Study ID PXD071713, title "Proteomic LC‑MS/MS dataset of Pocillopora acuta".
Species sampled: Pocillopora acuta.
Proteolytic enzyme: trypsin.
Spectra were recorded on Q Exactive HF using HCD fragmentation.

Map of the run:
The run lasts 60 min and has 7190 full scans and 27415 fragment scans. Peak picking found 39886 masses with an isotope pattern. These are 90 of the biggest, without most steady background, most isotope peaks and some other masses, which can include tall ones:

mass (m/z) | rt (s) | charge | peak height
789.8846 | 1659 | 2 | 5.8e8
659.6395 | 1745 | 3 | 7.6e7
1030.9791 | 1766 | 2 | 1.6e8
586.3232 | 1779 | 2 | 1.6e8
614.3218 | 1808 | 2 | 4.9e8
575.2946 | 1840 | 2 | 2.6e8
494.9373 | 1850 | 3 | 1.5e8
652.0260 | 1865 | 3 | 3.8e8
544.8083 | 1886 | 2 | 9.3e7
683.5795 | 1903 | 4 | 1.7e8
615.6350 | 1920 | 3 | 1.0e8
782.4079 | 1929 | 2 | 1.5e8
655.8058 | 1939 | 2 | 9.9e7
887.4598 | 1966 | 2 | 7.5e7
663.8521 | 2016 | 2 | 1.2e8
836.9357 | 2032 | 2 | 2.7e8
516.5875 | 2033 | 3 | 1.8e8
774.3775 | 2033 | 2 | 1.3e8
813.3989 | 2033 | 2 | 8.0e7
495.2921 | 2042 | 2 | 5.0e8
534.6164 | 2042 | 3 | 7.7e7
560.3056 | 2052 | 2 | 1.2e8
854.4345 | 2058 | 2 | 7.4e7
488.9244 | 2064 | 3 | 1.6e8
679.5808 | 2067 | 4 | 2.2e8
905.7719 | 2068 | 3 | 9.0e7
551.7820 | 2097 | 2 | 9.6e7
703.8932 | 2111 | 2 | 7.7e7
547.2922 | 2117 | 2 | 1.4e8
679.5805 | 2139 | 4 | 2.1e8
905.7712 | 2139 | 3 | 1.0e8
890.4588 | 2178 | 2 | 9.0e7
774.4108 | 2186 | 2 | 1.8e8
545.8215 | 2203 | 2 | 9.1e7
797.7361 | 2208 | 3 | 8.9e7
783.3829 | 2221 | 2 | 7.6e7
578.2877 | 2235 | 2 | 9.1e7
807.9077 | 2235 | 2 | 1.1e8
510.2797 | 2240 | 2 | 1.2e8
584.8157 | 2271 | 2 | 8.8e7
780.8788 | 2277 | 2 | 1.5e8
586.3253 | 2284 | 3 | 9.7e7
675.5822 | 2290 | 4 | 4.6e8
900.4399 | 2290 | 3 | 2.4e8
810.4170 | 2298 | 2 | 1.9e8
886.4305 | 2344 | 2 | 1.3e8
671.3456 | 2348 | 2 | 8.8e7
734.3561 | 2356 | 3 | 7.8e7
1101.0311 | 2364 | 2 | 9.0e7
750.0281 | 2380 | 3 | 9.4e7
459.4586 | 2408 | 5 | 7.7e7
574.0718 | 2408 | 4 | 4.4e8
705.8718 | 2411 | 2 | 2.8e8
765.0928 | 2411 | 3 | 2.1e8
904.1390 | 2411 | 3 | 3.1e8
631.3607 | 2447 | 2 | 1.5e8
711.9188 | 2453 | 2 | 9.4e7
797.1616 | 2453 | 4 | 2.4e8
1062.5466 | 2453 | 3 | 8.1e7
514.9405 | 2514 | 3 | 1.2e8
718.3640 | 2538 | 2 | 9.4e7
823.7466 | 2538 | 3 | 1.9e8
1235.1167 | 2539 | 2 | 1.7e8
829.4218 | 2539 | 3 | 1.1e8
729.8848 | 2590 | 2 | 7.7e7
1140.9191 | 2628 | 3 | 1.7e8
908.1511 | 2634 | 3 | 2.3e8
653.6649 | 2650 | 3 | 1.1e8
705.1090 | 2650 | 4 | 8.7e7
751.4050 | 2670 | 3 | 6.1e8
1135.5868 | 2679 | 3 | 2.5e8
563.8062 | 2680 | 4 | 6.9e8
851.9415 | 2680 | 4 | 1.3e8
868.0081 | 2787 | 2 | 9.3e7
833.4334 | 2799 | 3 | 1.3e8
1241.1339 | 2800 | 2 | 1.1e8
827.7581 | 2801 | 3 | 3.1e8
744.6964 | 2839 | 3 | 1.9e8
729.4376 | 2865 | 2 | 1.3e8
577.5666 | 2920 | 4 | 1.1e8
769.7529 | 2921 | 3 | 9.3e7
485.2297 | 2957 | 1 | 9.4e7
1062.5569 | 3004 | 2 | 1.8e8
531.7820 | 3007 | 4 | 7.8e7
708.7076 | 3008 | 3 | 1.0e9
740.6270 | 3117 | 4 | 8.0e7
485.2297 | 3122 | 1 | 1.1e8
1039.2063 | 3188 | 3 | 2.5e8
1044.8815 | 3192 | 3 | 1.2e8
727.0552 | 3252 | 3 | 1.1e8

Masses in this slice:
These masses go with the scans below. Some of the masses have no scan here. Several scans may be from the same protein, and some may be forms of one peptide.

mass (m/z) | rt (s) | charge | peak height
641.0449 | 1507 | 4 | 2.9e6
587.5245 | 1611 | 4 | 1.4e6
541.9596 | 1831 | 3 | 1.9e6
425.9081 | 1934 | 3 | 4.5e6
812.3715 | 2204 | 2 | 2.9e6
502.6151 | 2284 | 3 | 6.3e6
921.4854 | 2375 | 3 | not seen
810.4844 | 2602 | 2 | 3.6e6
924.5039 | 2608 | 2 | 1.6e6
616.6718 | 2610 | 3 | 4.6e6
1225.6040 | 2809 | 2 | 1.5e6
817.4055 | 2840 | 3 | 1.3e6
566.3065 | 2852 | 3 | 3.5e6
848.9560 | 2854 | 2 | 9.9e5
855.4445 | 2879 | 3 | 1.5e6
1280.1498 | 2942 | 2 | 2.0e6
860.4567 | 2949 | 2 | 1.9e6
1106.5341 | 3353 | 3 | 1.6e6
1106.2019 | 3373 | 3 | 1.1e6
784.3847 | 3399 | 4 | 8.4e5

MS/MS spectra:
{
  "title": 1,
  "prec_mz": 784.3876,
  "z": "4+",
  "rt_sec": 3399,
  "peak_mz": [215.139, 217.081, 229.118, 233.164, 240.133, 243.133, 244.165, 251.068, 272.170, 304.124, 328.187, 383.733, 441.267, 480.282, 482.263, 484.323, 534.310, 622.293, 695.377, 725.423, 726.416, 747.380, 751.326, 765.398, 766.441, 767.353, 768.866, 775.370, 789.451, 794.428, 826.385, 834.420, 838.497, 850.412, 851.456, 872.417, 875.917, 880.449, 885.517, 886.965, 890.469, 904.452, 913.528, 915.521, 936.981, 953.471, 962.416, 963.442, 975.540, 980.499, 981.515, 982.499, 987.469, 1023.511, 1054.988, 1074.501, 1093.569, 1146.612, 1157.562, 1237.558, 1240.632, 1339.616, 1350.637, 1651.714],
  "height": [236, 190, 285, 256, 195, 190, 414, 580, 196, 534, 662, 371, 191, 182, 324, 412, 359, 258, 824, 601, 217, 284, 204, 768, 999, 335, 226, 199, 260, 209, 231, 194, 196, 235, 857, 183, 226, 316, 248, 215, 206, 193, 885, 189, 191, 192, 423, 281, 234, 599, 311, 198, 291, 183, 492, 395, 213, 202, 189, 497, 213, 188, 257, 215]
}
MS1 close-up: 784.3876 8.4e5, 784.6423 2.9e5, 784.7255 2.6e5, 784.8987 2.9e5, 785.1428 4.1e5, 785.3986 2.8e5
First choice: VIDIFDTDGNGEVDFKEFIEGVSQFSVK
Reliability: 90%
Labelled peaks:
y4: 480.28
y6 +SQ: 695.38
y7 +V: 794.43
y8 +G: 851.46
y9 +E: 980.50
y10 +I: 1093.57
y11 +F: 1240.63
y15^2: 880.45
b3 +VID: 328.19
b4 +I: 441.27
y8-NH3: 834.42
y21-NH3^2: 1157.56

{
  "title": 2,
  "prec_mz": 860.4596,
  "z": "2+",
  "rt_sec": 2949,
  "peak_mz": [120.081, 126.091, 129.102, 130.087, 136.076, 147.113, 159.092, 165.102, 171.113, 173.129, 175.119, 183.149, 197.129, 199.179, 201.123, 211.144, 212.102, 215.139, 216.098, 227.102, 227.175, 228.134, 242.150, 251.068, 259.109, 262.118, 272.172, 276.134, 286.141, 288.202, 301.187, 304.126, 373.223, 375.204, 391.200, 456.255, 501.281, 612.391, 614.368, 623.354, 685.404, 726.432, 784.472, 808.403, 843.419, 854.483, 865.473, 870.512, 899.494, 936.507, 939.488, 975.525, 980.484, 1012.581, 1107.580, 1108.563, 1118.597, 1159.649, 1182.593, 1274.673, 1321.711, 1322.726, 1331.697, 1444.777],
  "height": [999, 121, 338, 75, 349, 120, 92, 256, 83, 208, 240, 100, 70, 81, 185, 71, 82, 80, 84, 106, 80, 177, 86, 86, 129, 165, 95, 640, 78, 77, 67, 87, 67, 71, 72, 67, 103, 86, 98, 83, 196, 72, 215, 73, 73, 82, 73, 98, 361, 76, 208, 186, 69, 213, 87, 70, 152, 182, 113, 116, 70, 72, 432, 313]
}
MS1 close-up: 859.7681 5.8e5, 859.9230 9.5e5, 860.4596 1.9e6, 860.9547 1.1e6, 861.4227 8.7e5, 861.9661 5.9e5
First choice: FQIGDFIDVAIQTPR
Reliability: 99%
Labelled peaks:
y1 +R: 175.12
y2 +P: 272.17
y3 +T: 373.22
y4 +Q: 501.28
y5 +I: 614.37
y6 +A: 685.40
y7 +V: 784.47
y8 +D: 899.49
y9 +I: 1012.58
y10 +F: 1159.65
y11 +D: 1274.67
y12 +G: 1331.70
y13 +I: 1444.78
b2 +FQ: 276.13
b2-NH3: 259.11
IG internal: 171.11
QI internal: 242.15
IGD internal: 286.14
immonium F: 120.08

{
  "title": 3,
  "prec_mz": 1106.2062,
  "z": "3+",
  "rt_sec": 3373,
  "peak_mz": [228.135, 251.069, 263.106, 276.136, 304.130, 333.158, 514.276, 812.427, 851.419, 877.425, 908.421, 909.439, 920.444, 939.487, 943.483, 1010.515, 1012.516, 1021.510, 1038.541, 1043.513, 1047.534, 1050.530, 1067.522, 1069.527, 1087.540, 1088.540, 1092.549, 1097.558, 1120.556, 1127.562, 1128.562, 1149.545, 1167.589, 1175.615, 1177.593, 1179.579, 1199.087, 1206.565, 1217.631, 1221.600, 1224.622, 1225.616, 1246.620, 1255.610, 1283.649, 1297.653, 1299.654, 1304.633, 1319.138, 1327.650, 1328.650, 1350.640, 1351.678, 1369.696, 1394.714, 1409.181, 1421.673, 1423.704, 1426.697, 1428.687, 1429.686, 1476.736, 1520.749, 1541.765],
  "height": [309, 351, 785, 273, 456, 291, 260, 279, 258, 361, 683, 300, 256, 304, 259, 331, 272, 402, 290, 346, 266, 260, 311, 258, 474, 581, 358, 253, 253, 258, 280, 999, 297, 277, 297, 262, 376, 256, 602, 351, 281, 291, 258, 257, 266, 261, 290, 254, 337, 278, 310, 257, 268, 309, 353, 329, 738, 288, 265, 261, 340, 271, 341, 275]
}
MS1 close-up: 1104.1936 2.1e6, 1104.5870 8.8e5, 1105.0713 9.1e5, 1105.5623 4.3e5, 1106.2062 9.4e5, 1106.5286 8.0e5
First choice: VLSEAYQEVPDWLEHVAEEAIGSSYGPAGGR
Reliability: 90%
Labelled peaks:
y6: 514.28
y9 +SSY: 851.42
y10 +G: 908.42
y11 +I: 1021.51
y12 +A: 1092.55
y13 +E: 1221.60
y14 +E: 1350.64
y15 +A: 1421.67
y16 +V: 1520.75
y20^2: 1043.51
y22^2 +PD: 1149.55
y23^2 +V: 1199.09
y25^2 +QE: 1327.65
y26^2 +Y: 1409.18
b8: 920.44
y25-NH3^2: 1319.14
b22-H2O^2: 1224.62

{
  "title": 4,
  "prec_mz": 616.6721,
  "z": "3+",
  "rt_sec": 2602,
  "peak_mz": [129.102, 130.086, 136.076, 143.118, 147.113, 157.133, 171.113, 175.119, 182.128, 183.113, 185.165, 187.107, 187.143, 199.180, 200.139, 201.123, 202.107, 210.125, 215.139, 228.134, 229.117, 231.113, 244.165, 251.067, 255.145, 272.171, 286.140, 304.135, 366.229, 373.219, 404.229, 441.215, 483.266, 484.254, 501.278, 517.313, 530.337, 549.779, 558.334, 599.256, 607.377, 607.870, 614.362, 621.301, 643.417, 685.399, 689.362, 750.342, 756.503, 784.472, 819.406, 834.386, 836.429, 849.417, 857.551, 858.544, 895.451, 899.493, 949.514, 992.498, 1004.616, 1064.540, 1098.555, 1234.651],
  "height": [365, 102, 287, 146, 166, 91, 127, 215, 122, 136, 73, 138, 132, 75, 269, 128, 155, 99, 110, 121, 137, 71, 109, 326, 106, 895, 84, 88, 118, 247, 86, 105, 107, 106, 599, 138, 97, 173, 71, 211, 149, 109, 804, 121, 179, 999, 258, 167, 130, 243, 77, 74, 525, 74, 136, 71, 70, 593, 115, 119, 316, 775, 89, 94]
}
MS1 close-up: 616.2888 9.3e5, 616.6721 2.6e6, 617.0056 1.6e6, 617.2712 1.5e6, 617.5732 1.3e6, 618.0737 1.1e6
Relative to scan 2, the neutral mass is about 128.09 Da heavier. Shared peaks include scan 2's y1, y2, y3, y4, y5, y6, y7 and y8. Shifted by that mass: scan 2's b2 to 404.23 (b3 here).
First choice: KFQIGDFIDVAIQTPR
Reliability: 99%
Labelled peaks:
y1 +R: 175.12
y2 +P: 272.17
y3 +T: 373.22
y4 +Q: 501.28
y5 +I: 614.36
y6 +A: 685.40
y7 +V: 784.47
y8 +D: 899.49
b3 +KFQ: 404.23
b4 +I: 517.31
b6 +GD: 689.36
b7 +F: 836.43
b8 +I: 949.51
b9 +D: 1064.54
b11 +VA: 1234.65
y2-NH3: 255.15
y4-H2O: 483.27
y4-NH3: 484.25
b7-NH3: 819.41
IG-CO internal: 143.12
IG internal: 171.11
ID-CO internal: 201.12
ID internal: 229.12
IGD internal: 286.14

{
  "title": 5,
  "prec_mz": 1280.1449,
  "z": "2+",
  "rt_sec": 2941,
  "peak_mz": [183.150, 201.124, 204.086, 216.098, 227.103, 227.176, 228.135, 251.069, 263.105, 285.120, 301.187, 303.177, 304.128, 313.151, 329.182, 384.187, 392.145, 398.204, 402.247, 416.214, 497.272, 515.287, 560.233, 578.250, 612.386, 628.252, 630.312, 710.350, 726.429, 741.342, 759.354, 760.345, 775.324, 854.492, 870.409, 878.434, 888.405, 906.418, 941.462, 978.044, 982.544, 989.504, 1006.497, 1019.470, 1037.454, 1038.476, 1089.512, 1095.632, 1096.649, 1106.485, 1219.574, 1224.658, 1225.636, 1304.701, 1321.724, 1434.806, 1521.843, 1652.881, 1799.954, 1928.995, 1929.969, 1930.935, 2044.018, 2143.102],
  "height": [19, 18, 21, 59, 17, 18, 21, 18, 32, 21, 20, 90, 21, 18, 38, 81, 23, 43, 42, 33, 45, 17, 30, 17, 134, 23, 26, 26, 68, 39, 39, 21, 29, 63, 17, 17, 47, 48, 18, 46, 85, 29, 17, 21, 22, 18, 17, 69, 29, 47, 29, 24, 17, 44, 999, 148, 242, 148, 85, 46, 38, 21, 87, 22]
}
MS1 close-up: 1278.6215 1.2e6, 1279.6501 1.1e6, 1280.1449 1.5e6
First choice: SGALSVDEFMSLPELQQNPLVQR via the M+1 peak
Reliability: 99%
Labelled peaks:
y2 +QR: 303.18
y3 +V: 402.25
y5 +PL: 612.39
y6 +N: 726.43
y7 +Q: 854.49
y8 +Q: 982.54
y9 +L: 1095.63
y10 +E: 1224.66
y11 +P: 1321.72
y12 +L: 1434.81
y13 +S: 1521.84
y14 +M: 1652.88
y15 +F: 1799.95
y16 +E: 1929.00
y17 +D: 2044.02
y18 +V: 2143.10
b3 +SGA: 216.10
b4 +L: 329.18
b5 +S: 416.21
b6 +V: 515.29
b7 +D: 630.31
b8 +E: 759.35
b9 +F: 906.42
b10 +M: 1037.45
y11-NH3: 1304.70
b5-H2O: 398.20
b6-H2O: 497.27
b8-H2O: 741.34
b9-H2O: 888.41
b11-H2O: 1106.49
b12-H2O: 1219.57
a4: 301.19
LS internal: 201.12
PE internal: 227.10
VQ internal: 228.14
DEF internal: 392.15
PELQQN internal: 710.35

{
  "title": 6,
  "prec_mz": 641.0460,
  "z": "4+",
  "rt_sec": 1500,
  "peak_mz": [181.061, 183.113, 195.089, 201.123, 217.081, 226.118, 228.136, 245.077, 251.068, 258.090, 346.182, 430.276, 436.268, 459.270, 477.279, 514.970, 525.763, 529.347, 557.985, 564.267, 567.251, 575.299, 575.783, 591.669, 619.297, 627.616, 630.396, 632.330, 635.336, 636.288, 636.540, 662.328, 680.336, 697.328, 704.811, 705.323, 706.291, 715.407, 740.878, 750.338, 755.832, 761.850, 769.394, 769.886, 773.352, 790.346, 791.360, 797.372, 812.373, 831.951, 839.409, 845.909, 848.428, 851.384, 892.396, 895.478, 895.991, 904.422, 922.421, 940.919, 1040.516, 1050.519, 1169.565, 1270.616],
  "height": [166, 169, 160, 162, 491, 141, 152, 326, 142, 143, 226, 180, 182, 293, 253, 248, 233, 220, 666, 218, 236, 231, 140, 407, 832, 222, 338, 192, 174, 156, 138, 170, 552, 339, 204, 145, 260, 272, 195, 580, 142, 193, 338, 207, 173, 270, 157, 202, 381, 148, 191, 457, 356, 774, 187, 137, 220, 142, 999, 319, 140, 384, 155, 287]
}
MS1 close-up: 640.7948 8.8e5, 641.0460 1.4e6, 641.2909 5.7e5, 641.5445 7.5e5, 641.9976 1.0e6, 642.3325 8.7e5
First choice: not identified

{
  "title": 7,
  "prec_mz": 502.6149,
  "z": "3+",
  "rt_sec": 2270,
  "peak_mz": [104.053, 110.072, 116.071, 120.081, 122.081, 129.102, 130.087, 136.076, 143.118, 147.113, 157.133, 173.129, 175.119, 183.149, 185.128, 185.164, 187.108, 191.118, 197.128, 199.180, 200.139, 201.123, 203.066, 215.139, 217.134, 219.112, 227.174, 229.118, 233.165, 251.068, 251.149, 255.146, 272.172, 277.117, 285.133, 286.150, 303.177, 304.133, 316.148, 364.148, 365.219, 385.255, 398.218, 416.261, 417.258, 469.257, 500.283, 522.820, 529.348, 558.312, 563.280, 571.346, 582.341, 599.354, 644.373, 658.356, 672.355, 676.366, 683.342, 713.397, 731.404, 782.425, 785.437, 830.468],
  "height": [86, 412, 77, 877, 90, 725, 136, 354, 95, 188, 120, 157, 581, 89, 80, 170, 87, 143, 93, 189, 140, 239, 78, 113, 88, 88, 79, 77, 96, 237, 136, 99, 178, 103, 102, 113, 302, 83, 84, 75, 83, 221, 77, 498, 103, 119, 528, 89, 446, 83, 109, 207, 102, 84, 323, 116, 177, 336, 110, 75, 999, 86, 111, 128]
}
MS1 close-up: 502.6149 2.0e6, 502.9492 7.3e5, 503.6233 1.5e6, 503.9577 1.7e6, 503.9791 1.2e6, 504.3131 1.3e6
First choice: AKFESLVSDLIQR
Reliability: 99%
Labelled peaks:
y1 +R: 175.12
y2 +Q: 303.18
y3 +I: 416.26
y4 +L: 529.35
y5 +D: 644.37
y6 +S: 731.40
y7 +V: 830.47
b2 +AK: 200.14
b5 +FES: 563.28
b6 +L: 676.37
y2-NH3: 286.15
y6-H2O: 713.40
b6-H2O: 658.36
SL-CO internal: 173.13
VS internal: 187.11
LI-CO internal: 199.18
SL internal: 201.12
SD internal: 203.07
LI internal: 227.17
DL internal: 229.12
FE internal: 277.12
SDL internal: 316.15
FES internal: 364.15
immonium F: 120.08

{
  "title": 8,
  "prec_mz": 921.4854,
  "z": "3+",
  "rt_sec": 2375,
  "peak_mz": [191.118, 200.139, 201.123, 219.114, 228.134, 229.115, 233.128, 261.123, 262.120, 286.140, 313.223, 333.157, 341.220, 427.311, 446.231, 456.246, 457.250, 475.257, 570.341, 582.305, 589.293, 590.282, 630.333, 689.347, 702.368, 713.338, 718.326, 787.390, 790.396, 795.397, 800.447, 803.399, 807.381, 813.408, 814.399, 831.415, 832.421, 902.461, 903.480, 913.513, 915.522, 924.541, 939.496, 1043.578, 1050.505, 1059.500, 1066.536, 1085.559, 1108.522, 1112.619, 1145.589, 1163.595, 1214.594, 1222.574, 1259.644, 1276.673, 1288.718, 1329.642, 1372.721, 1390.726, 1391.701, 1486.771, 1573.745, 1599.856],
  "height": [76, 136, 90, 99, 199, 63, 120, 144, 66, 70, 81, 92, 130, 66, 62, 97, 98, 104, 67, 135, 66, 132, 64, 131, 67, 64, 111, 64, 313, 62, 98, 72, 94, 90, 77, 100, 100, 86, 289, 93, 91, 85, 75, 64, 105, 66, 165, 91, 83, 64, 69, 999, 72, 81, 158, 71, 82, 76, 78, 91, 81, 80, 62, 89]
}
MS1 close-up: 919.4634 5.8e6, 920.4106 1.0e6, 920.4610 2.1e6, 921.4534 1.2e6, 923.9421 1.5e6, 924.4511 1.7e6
First choice: AKIELSSSVQTDINLPYITVDSSGPK
Reliability: 99%
Labelled peaks:
y5: 475.26
y6 +D: 590.28
y7 +V: 689.35
y8 +T: 790.40
y9 +I: 903.48
y10 +Y: 1066.54
y11 +P: 1163.60
y11^2: 582.31
y12 +L: 1276.67
y13 +N: 1390.73
b2 +AK: 200.14
b3 +I: 313.22
b9: 915.52
b10 +Q: 1043.58
b12 +TD: 1259.64
b12^2: 630.33
b13 +I: 1372.72
b14 +N: 1486.77
b15 +L: 1599.86
b15^2: 800.45
y11-H2O: 1145.59
LS internal: 201.12
VQ internal: 228.13
PY-CO internal: 233.13
PY internal: 261.12
INL internal: 341.22
DINL internal: 456.25

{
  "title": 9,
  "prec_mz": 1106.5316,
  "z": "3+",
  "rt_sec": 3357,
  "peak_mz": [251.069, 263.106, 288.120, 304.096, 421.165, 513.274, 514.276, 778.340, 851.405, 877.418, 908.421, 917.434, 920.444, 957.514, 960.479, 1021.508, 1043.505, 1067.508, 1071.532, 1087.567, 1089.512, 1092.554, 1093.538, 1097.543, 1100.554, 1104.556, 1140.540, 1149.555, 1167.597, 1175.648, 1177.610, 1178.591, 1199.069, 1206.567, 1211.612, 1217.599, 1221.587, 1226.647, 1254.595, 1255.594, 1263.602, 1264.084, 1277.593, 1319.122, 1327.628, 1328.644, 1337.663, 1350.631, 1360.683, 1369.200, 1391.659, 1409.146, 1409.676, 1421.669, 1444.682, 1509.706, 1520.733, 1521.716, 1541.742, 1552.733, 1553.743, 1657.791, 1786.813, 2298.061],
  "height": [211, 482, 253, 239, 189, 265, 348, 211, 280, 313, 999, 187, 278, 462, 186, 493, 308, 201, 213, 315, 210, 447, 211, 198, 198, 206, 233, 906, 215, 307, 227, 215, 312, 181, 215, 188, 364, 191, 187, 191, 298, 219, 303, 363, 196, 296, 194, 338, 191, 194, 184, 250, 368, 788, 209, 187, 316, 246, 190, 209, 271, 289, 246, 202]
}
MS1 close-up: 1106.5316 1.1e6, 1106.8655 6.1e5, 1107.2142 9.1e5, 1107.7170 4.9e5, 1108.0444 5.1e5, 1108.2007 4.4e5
First choice: VLSEAYQEVPDWLEHVAEEAIGSSYGPAGGR via the M+1 peak
Reliability: 99%
Labelled peaks:
y6: 514.28
y9 +SSY: 851.41
y10 +G: 908.42
y11 +I: 1021.51
y12 +A: 1092.55
y13 +E: 1221.59
y14 +E: 1350.63
y15 +A: 1421.67
y16 +V: 1520.73
y17 +H: 1657.79
y18 +E: 1786.81
y20^2 +WL: 1043.51
y22 +PD: 2298.06
y22^2: 1149.56
y23^2 +V: 1199.07
y24^2 +E: 1263.60
y25^2 +Q: 1327.63
y26^2 +Y: 1409.15
y27^2 +A: 1444.68
y29^2 +SE: 1552.73
b8: 920.44
y22-H2O^2: 1140.54
y24-H2O^2: 1254.60
y25-NH3^2: 1319.12
SEA internal: 288.12

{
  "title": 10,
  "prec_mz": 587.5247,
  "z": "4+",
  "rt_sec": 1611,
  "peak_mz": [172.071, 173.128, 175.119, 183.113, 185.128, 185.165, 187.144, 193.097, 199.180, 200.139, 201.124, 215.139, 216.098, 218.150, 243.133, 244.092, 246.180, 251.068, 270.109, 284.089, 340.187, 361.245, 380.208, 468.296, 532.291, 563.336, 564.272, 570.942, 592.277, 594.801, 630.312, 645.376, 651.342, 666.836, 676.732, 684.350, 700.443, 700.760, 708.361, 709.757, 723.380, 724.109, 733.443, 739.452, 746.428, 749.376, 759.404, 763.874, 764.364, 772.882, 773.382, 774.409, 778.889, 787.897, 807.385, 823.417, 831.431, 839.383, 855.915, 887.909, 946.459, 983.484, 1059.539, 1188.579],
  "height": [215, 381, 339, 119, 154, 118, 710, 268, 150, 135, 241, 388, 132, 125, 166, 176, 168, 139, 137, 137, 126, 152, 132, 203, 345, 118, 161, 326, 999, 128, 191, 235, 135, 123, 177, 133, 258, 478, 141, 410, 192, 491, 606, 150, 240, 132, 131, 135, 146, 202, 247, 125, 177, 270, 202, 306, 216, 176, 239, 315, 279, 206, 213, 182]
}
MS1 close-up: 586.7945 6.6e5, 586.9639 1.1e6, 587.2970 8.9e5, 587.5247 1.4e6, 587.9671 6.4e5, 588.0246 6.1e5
First choice: GNEASLPGDM[Oxidation]VTHFDADEIRR via the M+1 peak
Reliability: 70%
Labelled peaks:
y1 +R: 175.12
y6: 759.40
y6^2: 380.21
y10^2: 630.31
y14^2: 839.38
y15^2 +P: 887.91
y15^3: 592.28
b2 +GN: 172.07
y14-CH4SO^2: 807.39
y15-CH4SO^2: 855.92
b3-NH3: 284.09

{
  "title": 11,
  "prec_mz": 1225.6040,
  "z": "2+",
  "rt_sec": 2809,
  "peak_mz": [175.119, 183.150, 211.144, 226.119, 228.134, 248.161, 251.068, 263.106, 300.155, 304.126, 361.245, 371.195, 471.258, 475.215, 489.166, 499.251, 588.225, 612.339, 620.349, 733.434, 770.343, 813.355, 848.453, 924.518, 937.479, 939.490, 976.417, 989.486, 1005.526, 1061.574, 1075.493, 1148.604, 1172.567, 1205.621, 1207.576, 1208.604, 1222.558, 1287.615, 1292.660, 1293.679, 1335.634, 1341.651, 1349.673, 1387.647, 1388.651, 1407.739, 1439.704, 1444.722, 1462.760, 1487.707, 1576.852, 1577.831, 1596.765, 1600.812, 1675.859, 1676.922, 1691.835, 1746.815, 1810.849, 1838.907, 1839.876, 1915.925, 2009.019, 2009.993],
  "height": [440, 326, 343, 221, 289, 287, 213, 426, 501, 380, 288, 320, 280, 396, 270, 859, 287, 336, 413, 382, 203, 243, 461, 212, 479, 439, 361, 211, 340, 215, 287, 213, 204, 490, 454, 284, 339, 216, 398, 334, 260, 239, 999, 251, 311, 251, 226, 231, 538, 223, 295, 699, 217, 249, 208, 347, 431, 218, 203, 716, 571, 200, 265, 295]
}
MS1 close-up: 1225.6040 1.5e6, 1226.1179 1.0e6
First choice: DAIAAGIFNDLGSGSNVDLC[Carbamidomethyl]VITK
Reliability: 90%
Labelled peaks:
y2 +TK: 248.16
y3 +I: 361.25
y5 +C[Carbamidomethyl]V: 620.35
y6 +L: 733.43
y7 +D: 848.45
y9 +NV: 1061.57
y10 +S: 1148.60
y11 +G: 1205.62
y12 +S: 1292.66
y13 +G: 1349.67
y14 +L: 1462.76
y16 +ND: 1691.84
y17 +F: 1838.91
y19 +GI: 2009.02
b3 +DAI: 300.16
b4 +A: 371.20
b6 +AG: 499.25
b7 +I: 612.34
a6: 471.26
Probable co-eluting peptide: NIASGGAAGAM[Oxidation]SLLFVYSLDYC[Carbamidomethyl]R (2+, m/z 1226.59): y1 175.12, b2 228.13, y6 813.36, y8 1075.49, y9 1222.56, y15 1810.85

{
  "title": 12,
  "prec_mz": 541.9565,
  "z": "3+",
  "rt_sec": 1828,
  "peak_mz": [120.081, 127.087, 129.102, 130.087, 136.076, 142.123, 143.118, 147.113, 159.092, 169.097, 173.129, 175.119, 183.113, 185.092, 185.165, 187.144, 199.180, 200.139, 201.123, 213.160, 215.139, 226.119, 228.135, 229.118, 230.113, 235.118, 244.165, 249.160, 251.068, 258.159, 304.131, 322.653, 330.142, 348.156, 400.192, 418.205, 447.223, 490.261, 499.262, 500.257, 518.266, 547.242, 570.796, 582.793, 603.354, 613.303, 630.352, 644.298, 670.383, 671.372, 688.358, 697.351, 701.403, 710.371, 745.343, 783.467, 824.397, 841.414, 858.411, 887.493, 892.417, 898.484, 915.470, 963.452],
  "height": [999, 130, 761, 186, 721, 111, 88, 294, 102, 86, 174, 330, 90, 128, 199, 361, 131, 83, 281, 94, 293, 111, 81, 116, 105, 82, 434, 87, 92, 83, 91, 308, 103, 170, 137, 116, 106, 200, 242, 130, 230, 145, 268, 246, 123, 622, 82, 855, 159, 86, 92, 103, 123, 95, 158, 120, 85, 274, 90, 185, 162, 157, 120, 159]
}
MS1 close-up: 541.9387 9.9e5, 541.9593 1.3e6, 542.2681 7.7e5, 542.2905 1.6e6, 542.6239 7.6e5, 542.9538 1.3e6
First choice: RADGVNIDIESPIPK
Reliability: 90%
Labelled peaks:
y1 +K: 147.11
y2 +P: 244.17
y6: 670.38
y7 +I: 783.47
y8 +D: 898.48
b4: 400.19
b5 +V: 499.26
b6 +N: 613.30
b8 +ID: 841.41
y1-H2O: 129.10
y1-NH3: 130.09
b8-NH3: 824.40
Probable co-eluting peptide: ITPSYVAFTPENER (3+, m/z 541.94): y1 175.12, b2 215.14, y3 418.21, y5 644.30, y6 745.34, y7 892.42, y8 963.45

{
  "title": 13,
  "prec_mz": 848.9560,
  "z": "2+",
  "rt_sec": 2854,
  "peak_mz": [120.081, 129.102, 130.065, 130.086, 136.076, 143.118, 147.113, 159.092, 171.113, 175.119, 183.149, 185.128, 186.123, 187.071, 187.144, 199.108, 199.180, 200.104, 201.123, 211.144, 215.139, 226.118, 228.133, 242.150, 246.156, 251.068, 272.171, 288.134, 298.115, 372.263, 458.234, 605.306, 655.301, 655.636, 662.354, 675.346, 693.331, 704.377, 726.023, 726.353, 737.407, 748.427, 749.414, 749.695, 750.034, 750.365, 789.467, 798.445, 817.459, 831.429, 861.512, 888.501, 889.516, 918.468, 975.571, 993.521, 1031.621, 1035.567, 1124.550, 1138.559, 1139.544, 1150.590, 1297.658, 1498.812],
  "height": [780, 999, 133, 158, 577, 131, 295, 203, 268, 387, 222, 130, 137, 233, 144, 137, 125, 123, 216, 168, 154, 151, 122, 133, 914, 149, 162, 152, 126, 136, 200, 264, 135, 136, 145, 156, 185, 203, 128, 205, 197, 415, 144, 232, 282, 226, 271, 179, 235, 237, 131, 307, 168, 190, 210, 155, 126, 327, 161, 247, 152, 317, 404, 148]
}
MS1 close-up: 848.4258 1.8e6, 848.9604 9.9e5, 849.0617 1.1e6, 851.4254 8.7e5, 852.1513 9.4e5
First choice: KGTIFDFAIVFPDAR
Reliability: 99%
Labelled peaks:
y1 +R: 175.12
y2 +A: 246.16
y4 +PD: 458.23
y5 +F: 605.31
y6 +V: 704.38
y7 +I: 817.46
y8 +A: 888.50
y9 +F: 1035.57
y10 +D: 1150.59
y11 +F: 1297.66
b2 +KG: 186.12
b6: 662.35
immonium F: 120.08

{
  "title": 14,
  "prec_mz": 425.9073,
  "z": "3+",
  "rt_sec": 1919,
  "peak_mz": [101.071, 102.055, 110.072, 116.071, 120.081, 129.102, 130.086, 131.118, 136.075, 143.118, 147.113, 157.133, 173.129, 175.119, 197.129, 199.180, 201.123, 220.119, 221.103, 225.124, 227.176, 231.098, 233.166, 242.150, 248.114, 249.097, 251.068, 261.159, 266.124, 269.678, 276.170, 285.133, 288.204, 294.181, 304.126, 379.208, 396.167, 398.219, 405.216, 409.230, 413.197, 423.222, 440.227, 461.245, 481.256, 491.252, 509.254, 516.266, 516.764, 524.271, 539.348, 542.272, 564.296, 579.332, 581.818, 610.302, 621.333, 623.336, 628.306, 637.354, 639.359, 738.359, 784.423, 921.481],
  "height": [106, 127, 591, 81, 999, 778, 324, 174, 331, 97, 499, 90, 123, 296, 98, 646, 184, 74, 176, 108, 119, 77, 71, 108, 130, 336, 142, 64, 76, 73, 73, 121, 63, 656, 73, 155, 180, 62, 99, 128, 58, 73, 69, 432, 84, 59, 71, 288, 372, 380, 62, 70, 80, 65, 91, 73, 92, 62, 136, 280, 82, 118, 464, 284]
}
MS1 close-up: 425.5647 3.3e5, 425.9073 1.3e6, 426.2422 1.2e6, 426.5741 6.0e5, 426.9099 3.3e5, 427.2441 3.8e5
First choice: LLQHFITEFK
Reliability: 99%
Labelled peaks:
y1 +K: 147.11
y2 +F: 294.18
y3 +E: 423.22
y4 +T: 524.27
y5 +I: 637.35
y6 +F: 784.42
y7 +H: 921.48
y7^2: 461.25
y9^2 +LQ: 581.82
b2 +LL: 227.18
b5 +QHF: 639.36
y1-H2O: 129.10
y1-NH3: 130.09
y2-H2O: 276.17
y3-H2O: 405.22
y8-H2O^2: 516.27
y8-NH3^2: 516.76
a2: 199.18
TE internal: 231.10
FI-CO internal: 233.17
LQ internal: 242.15
FI internal: 261.16
QH internal: 266.12
HF internal: 285.13
LQH internal: 379.21
HFI internal: 398.22
FITE internal: 491.25
immonium Q: 101.07
immonium E: 102.06
immonium H: 110.07
immonium F: 120.08

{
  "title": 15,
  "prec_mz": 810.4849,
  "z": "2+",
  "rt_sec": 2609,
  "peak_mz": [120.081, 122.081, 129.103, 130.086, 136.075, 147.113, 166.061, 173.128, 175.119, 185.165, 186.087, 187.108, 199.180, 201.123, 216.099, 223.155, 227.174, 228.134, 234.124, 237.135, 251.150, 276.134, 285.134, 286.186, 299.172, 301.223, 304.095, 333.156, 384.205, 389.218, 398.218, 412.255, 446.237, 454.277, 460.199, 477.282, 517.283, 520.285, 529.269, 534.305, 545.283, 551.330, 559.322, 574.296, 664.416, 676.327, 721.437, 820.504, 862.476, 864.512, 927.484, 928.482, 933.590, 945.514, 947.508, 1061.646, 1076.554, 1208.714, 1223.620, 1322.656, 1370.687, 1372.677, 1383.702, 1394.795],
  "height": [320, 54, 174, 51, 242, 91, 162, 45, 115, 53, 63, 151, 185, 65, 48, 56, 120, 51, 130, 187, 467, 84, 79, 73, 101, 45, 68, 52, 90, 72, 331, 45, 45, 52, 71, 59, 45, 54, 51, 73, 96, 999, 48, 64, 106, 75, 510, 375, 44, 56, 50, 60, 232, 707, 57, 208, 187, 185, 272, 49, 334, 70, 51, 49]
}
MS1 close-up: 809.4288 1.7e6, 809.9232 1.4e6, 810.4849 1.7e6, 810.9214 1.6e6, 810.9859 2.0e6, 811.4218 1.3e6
First choice: LLGQFQLVGIPPAPR[Methyl]
Reliability: 65%
Labelled peaks:
y2 +PR[Methyl]: 286.19
y4 +PA: 454.28
y5 +P: 551.33
y6 +I: 664.42
y7 +G: 721.44
y8 +V: 820.50
y9 +L: 933.59
y10 +Q: 1061.65
y11 +F: 1208.71
b2 +LL: 227.17
b4 +GQ: 412.26
b5 +F: 559.32
y5-NH3: 534.31
a2: 199.18
LGQ internal: 299.17
GQF internal: 333.16
FQL internal: 389.22
LGQF internal: 446.24
immonium F: 120.08

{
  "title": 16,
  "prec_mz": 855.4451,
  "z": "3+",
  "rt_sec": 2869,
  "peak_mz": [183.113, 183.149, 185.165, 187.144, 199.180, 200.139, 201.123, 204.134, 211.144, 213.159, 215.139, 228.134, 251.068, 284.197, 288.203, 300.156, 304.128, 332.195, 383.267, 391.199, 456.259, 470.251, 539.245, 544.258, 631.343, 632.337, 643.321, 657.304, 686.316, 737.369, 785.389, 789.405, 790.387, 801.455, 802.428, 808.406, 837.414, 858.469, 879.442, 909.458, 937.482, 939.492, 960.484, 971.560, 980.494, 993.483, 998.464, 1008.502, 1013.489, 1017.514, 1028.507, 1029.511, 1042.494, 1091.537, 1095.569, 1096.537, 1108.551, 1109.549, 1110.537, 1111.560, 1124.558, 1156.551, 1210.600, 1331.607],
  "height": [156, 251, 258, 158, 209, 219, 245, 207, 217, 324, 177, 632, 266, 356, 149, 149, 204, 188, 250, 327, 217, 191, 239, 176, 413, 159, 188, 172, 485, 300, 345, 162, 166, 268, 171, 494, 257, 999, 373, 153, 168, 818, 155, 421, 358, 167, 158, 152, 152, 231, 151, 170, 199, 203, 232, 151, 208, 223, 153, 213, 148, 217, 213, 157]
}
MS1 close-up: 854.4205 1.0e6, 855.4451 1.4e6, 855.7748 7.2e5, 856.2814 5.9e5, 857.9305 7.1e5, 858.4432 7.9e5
First choice: no confident match
A peptide near this m/z would explain some peaks: LVAVIGDEDTC[Carbamidomethyl]TGFLLGGIGEINAK (3+, m/z 854.78): b2 213.16, b3 284.20, y3 332.20, b4 383.27, y6 631.34, y9 858.47, b13 1331.61

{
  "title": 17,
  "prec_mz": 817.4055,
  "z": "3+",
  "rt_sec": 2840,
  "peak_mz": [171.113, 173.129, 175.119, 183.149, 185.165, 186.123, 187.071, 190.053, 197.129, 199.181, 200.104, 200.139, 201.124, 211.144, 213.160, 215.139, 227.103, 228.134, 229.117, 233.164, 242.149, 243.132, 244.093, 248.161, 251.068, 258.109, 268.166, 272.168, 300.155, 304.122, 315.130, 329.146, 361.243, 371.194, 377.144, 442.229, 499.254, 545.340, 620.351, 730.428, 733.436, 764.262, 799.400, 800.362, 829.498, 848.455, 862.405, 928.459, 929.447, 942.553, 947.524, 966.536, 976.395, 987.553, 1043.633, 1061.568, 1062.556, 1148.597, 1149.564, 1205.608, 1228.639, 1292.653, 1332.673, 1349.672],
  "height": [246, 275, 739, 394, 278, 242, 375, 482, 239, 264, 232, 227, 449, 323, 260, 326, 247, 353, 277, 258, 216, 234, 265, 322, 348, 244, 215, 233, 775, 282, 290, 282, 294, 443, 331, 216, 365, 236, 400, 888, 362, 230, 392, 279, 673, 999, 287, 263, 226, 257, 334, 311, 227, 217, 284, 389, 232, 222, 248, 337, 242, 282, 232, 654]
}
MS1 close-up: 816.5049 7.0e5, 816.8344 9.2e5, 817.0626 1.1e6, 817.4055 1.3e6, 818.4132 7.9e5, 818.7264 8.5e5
The same neutral mass as scan 11, in a different charge state. The peaks in common include scan 11's y5, y6, y7, y9, y10, y11, y12 and y13.
First choice: DAIAAGIFNDLGSGSNVDLC[Carbamidomethyl]VITK
Reliability: 90%
Labelled peaks:
y2 +TK: 248.16
y3 +I: 361.24
y5 +C[Carbamidomethyl]V: 620.35
y6 +L: 733.44
y7 +D: 848.46
y8 +V: 947.52
y9 +N: 1061.57
y10 +S: 1148.60
y11 +G: 1205.61
y12 +S: 1292.65
y13 +G: 1349.67
b2 +DA: 187.07
b3 +I: 300.16
b4 +A: 371.19
b5 +A: 442.23
b6 +G: 499.25
AAG internal: 200.10
AGI internal: 242.15
NVD internal: 329.15
FND internal: 377.14

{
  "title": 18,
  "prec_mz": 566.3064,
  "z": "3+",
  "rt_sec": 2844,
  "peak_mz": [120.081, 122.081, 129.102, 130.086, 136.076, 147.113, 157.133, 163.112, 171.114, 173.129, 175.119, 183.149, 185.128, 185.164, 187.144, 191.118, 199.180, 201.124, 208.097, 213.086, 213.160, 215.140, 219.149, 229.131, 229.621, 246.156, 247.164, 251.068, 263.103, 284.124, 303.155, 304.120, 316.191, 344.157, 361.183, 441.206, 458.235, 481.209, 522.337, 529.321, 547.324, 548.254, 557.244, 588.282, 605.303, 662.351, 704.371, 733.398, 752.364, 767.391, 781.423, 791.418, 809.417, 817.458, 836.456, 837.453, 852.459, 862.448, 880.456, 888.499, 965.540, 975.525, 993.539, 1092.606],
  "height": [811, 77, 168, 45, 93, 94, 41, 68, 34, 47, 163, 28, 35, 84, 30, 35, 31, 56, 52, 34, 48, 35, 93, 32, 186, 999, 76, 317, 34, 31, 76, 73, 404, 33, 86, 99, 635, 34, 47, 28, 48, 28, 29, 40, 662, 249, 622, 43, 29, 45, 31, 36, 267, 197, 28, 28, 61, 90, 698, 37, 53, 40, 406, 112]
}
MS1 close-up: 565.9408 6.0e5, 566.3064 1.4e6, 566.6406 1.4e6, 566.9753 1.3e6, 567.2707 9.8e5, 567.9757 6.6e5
Same neutral mass as scan 13, at another charge and at about the same time. Shared peaks include scan 13's b6, y1, y2, y4, y5, y6, y7 and y8.
First choice: KGTIFDFAIVFPDAR
Reliability: 99%
Labelled peaks:
y1 +R: 175.12
y2 +A: 246.16
y3 +D: 361.18
y4 +P: 458.24
y4^2: 229.62
y5 +F: 605.30
y5^2: 303.16
y6 +V: 704.37
y7 +I: 817.46
y8 +A: 888.50
b5: 547.32
b6 +D: 662.35
b7 +F: 809.42
b8 +A: 880.46
b9 +I: 993.54
b10 +V: 1092.61
y2-NH3: 229.13
y3-NH3: 344.16
y4-NH3: 441.21
y5-NH3: 588.28
b8-H2O: 862.45
b9-H2O: 975.53
a7: 781.42
a8: 852.46
a9: 965.54
AI-CO internal: 157.13
AI internal: 185.13
IV-CO internal: 185.16
TI-CO internal: 187.14
PD internal: 213.09
IV internal: 213.16
TI internal: 215.14
FD internal: 263.10
PDA internal: 284.12
FDFA internal: 481.21
immonium F: 120.08

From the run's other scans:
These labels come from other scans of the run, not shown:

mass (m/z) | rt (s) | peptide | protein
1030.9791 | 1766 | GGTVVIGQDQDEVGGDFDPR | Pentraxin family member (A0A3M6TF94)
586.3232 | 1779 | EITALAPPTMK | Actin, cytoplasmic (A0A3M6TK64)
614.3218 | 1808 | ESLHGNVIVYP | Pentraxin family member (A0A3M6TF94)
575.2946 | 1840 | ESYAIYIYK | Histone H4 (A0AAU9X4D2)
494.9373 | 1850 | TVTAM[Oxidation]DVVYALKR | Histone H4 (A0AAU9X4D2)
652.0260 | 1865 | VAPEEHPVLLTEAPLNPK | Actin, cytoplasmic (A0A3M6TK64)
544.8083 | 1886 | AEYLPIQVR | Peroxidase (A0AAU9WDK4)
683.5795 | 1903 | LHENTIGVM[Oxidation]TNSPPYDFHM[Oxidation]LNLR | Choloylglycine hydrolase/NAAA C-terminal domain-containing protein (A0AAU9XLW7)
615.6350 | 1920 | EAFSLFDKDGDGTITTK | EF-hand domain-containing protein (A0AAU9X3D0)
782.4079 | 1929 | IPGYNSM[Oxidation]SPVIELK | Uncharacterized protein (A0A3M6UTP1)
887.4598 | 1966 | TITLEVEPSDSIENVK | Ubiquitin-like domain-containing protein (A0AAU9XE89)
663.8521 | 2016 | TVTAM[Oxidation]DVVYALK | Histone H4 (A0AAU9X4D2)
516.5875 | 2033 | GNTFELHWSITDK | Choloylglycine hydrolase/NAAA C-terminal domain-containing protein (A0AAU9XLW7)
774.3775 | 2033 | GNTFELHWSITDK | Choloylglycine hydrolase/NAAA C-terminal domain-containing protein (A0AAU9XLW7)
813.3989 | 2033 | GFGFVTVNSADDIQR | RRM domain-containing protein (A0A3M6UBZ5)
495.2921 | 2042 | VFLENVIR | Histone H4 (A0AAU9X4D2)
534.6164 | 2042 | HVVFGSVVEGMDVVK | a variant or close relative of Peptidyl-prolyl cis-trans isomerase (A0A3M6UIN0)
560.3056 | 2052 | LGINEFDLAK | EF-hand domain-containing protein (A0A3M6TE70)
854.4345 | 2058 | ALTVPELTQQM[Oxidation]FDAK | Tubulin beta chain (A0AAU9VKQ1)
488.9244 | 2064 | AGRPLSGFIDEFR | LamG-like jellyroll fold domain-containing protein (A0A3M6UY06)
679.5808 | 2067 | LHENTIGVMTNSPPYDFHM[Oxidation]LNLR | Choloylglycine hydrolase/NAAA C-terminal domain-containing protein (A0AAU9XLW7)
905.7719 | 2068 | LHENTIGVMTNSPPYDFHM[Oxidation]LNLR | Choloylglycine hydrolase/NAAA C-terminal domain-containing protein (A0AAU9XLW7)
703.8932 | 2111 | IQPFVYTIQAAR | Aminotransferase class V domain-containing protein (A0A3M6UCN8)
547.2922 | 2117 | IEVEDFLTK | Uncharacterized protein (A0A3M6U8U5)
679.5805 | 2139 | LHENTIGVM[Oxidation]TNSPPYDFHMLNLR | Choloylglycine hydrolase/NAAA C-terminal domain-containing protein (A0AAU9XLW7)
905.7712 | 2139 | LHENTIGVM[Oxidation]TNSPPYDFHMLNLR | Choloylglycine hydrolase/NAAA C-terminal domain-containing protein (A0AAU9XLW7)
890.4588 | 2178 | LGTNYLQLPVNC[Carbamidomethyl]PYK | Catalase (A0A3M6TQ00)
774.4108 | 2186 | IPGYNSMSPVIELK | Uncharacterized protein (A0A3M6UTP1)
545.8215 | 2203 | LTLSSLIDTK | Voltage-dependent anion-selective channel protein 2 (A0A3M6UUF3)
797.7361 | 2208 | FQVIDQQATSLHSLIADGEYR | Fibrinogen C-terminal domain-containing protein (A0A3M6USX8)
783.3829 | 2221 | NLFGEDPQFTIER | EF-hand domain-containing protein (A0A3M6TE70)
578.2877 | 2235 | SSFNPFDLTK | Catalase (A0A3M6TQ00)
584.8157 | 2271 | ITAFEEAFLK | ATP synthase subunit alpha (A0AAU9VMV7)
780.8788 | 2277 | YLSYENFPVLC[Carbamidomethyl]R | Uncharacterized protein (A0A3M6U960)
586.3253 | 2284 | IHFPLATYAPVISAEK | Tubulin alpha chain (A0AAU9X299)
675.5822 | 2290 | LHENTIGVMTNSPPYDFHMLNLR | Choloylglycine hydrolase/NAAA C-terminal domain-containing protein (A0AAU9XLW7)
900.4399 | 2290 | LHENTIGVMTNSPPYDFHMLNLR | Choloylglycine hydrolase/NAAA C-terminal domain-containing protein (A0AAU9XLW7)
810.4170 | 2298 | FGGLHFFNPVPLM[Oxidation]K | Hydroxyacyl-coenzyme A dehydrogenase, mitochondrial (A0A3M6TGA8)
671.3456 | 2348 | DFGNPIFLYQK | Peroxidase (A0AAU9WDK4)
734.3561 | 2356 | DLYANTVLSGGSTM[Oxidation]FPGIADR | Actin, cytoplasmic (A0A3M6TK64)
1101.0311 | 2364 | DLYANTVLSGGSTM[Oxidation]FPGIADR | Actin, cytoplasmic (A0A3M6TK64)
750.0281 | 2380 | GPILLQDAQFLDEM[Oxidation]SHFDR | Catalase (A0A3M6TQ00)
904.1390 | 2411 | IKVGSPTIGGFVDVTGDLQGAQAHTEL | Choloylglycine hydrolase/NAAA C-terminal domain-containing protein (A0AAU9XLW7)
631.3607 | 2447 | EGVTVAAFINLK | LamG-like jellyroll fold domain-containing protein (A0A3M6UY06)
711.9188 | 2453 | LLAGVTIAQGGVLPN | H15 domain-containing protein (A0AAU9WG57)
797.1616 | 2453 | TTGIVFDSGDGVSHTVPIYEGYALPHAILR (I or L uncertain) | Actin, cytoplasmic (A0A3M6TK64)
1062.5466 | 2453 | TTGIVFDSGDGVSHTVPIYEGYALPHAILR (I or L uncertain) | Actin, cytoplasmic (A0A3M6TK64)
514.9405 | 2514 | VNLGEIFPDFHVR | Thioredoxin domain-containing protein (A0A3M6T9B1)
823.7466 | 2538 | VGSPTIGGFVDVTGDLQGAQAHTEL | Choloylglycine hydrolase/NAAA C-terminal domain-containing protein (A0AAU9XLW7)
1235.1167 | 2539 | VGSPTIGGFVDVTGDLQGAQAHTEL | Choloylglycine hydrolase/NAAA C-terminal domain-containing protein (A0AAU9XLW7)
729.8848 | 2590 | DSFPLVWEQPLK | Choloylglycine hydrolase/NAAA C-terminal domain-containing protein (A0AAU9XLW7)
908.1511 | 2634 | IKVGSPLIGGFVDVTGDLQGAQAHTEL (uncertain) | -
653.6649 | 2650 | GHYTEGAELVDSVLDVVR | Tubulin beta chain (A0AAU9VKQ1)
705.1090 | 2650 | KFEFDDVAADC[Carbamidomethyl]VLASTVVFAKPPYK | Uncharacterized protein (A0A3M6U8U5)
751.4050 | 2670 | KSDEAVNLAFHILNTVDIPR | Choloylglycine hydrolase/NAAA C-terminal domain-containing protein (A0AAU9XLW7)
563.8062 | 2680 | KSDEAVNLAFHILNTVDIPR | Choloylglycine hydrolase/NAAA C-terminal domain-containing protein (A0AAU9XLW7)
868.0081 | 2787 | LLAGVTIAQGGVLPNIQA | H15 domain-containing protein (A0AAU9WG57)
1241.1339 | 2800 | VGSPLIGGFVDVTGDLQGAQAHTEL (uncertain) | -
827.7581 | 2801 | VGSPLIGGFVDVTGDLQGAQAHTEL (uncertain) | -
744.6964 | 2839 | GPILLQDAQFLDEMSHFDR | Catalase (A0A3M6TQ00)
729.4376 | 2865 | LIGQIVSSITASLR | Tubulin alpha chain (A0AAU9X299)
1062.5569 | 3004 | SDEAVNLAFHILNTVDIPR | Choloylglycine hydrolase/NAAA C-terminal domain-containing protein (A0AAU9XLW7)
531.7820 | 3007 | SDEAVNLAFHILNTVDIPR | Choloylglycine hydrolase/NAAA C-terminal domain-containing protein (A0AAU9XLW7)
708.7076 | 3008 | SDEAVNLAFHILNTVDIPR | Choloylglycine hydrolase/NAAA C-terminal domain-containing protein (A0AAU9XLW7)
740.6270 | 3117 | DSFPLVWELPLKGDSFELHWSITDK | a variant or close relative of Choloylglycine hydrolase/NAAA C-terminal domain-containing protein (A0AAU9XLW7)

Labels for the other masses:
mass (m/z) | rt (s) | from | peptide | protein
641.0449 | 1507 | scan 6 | no label | -
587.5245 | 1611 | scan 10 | GNEASLPGDM[Oxidation]VTHFDADEIRR via the M+1 peak (uncertain) | EF-hand domain-containing protein (A0AAU9WWT0), if the peptide is right
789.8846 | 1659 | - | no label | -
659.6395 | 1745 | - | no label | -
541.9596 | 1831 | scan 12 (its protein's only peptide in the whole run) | RADGVNIDIESPIPK | Di-N-acetylchitobiase (A0AAU9WMF8) (rests on one peptide)
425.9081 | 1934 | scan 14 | LLQHFITEFK | Stress-70 protein, mitochondrial (A0AAU9X7J9)
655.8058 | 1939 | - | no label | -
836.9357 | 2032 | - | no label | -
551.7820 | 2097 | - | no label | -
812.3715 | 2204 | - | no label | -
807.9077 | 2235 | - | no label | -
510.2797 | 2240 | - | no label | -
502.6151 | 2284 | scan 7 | AKFESLVSDLIQR | Stress-70 protein, mitochondrial (A0AAU9X7J9)
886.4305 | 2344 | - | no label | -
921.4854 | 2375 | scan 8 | AKIELSSSVQTDINLPYITVDSSGPK | Stress-70 protein, mitochondrial (A0AAU9X7J9)
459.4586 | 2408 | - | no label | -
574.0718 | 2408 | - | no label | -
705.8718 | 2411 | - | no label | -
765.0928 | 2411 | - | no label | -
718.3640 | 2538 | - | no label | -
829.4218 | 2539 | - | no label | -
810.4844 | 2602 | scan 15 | LLGQFQLVGIPPAPR[Methyl] (uncertain) | Stress-70 protein, mitochondrial (A0AAU9X7J9), if the peptide is right
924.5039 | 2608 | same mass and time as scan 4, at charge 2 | KFQIGDFIDVAIQTPR | 18 kDa Sin3-associated polypeptide (A0A3M6UPB1)
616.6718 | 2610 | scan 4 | KFQIGDFIDVAIQTPR | 18 kDa Sin3-associated polypeptide (A0A3M6UPB1)
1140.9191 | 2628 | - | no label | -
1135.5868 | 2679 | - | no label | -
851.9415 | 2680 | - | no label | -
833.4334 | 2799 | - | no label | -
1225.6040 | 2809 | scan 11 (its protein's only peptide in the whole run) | DAIAAGIFNDLGSGSNVDLC[Carbamidomethyl]VITK | Proteasome subunit beta (A0A3M6TSD2) (rests on one peptide)
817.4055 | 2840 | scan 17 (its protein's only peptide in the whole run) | DAIAAGIFNDLGSGSNVDLC[Carbamidomethyl]VITK | Proteasome subunit beta (A0A3M6TSD2) (rests on one peptide)
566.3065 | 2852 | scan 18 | KGTIFDFAIVFPDAR | 18 kDa Sin3-associated polypeptide (A0A3M6UPB1)
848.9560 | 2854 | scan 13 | KGTIFDFAIVFPDAR | 18 kDa Sin3-associated polypeptide (A0A3M6UPB1)
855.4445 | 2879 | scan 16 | no label | -
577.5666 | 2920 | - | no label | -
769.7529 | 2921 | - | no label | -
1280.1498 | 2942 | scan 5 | SGALSVDEFMSLPELQQNPLVQR via the M+1 peak | EF-hand domain-containing protein (A0AAU9WWT0)
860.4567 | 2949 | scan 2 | FQIGDFIDVAIQTPR | 18 kDa Sin3-associated polypeptide (A0A3M6UPB1)
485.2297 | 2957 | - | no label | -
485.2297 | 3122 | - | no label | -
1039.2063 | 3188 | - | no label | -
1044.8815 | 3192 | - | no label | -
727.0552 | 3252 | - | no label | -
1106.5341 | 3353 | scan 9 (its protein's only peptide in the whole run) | VLSEAYQEVPDWLEHVAEEAIGSSYGPAGGR via the M+1 peak | RNA helicase (A0A3M6UHH3) (rests on one peptide)
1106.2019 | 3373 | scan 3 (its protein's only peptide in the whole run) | VLSEAYQEVPDWLEHVAEEAIGSSYGPAGGR | RNA helicase (A0A3M6UHH3) (rests on one peptide)
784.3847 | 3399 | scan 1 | VIDIFDTDGNGEVDFKEFIEGVSQFSVK | EF-hand domain-containing protein (A0AAU9WWT0)

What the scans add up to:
- Scans 1 and 5: 2 peptides of EF-hand domain-containing protein (PMEA_00013265, A0AAU9WWT0, Pocillopora meandrina). These scans cover residues 35-85 of its 170 residues. Scan 10 may belong here too.
- Scans 2, 4, 13 and 18: 3 peptides of 18 kDa Sin3-associated polypeptide (pdam_00013330, A0A3M6UPB1, Pocillopora damicornis). These scans cover residues 104-118 and 147-162 of its 170 residues.
- Scans 7, 8 and 14: 3 peptides of Stress-70 protein, mitochondrial (PMEA_00018908, A0AAU9X7J9, Pocillopora meandrina). These scans cover residues 289-298, 322-347 and 356-368 of its 692 residues. Scan 15 may belong here too.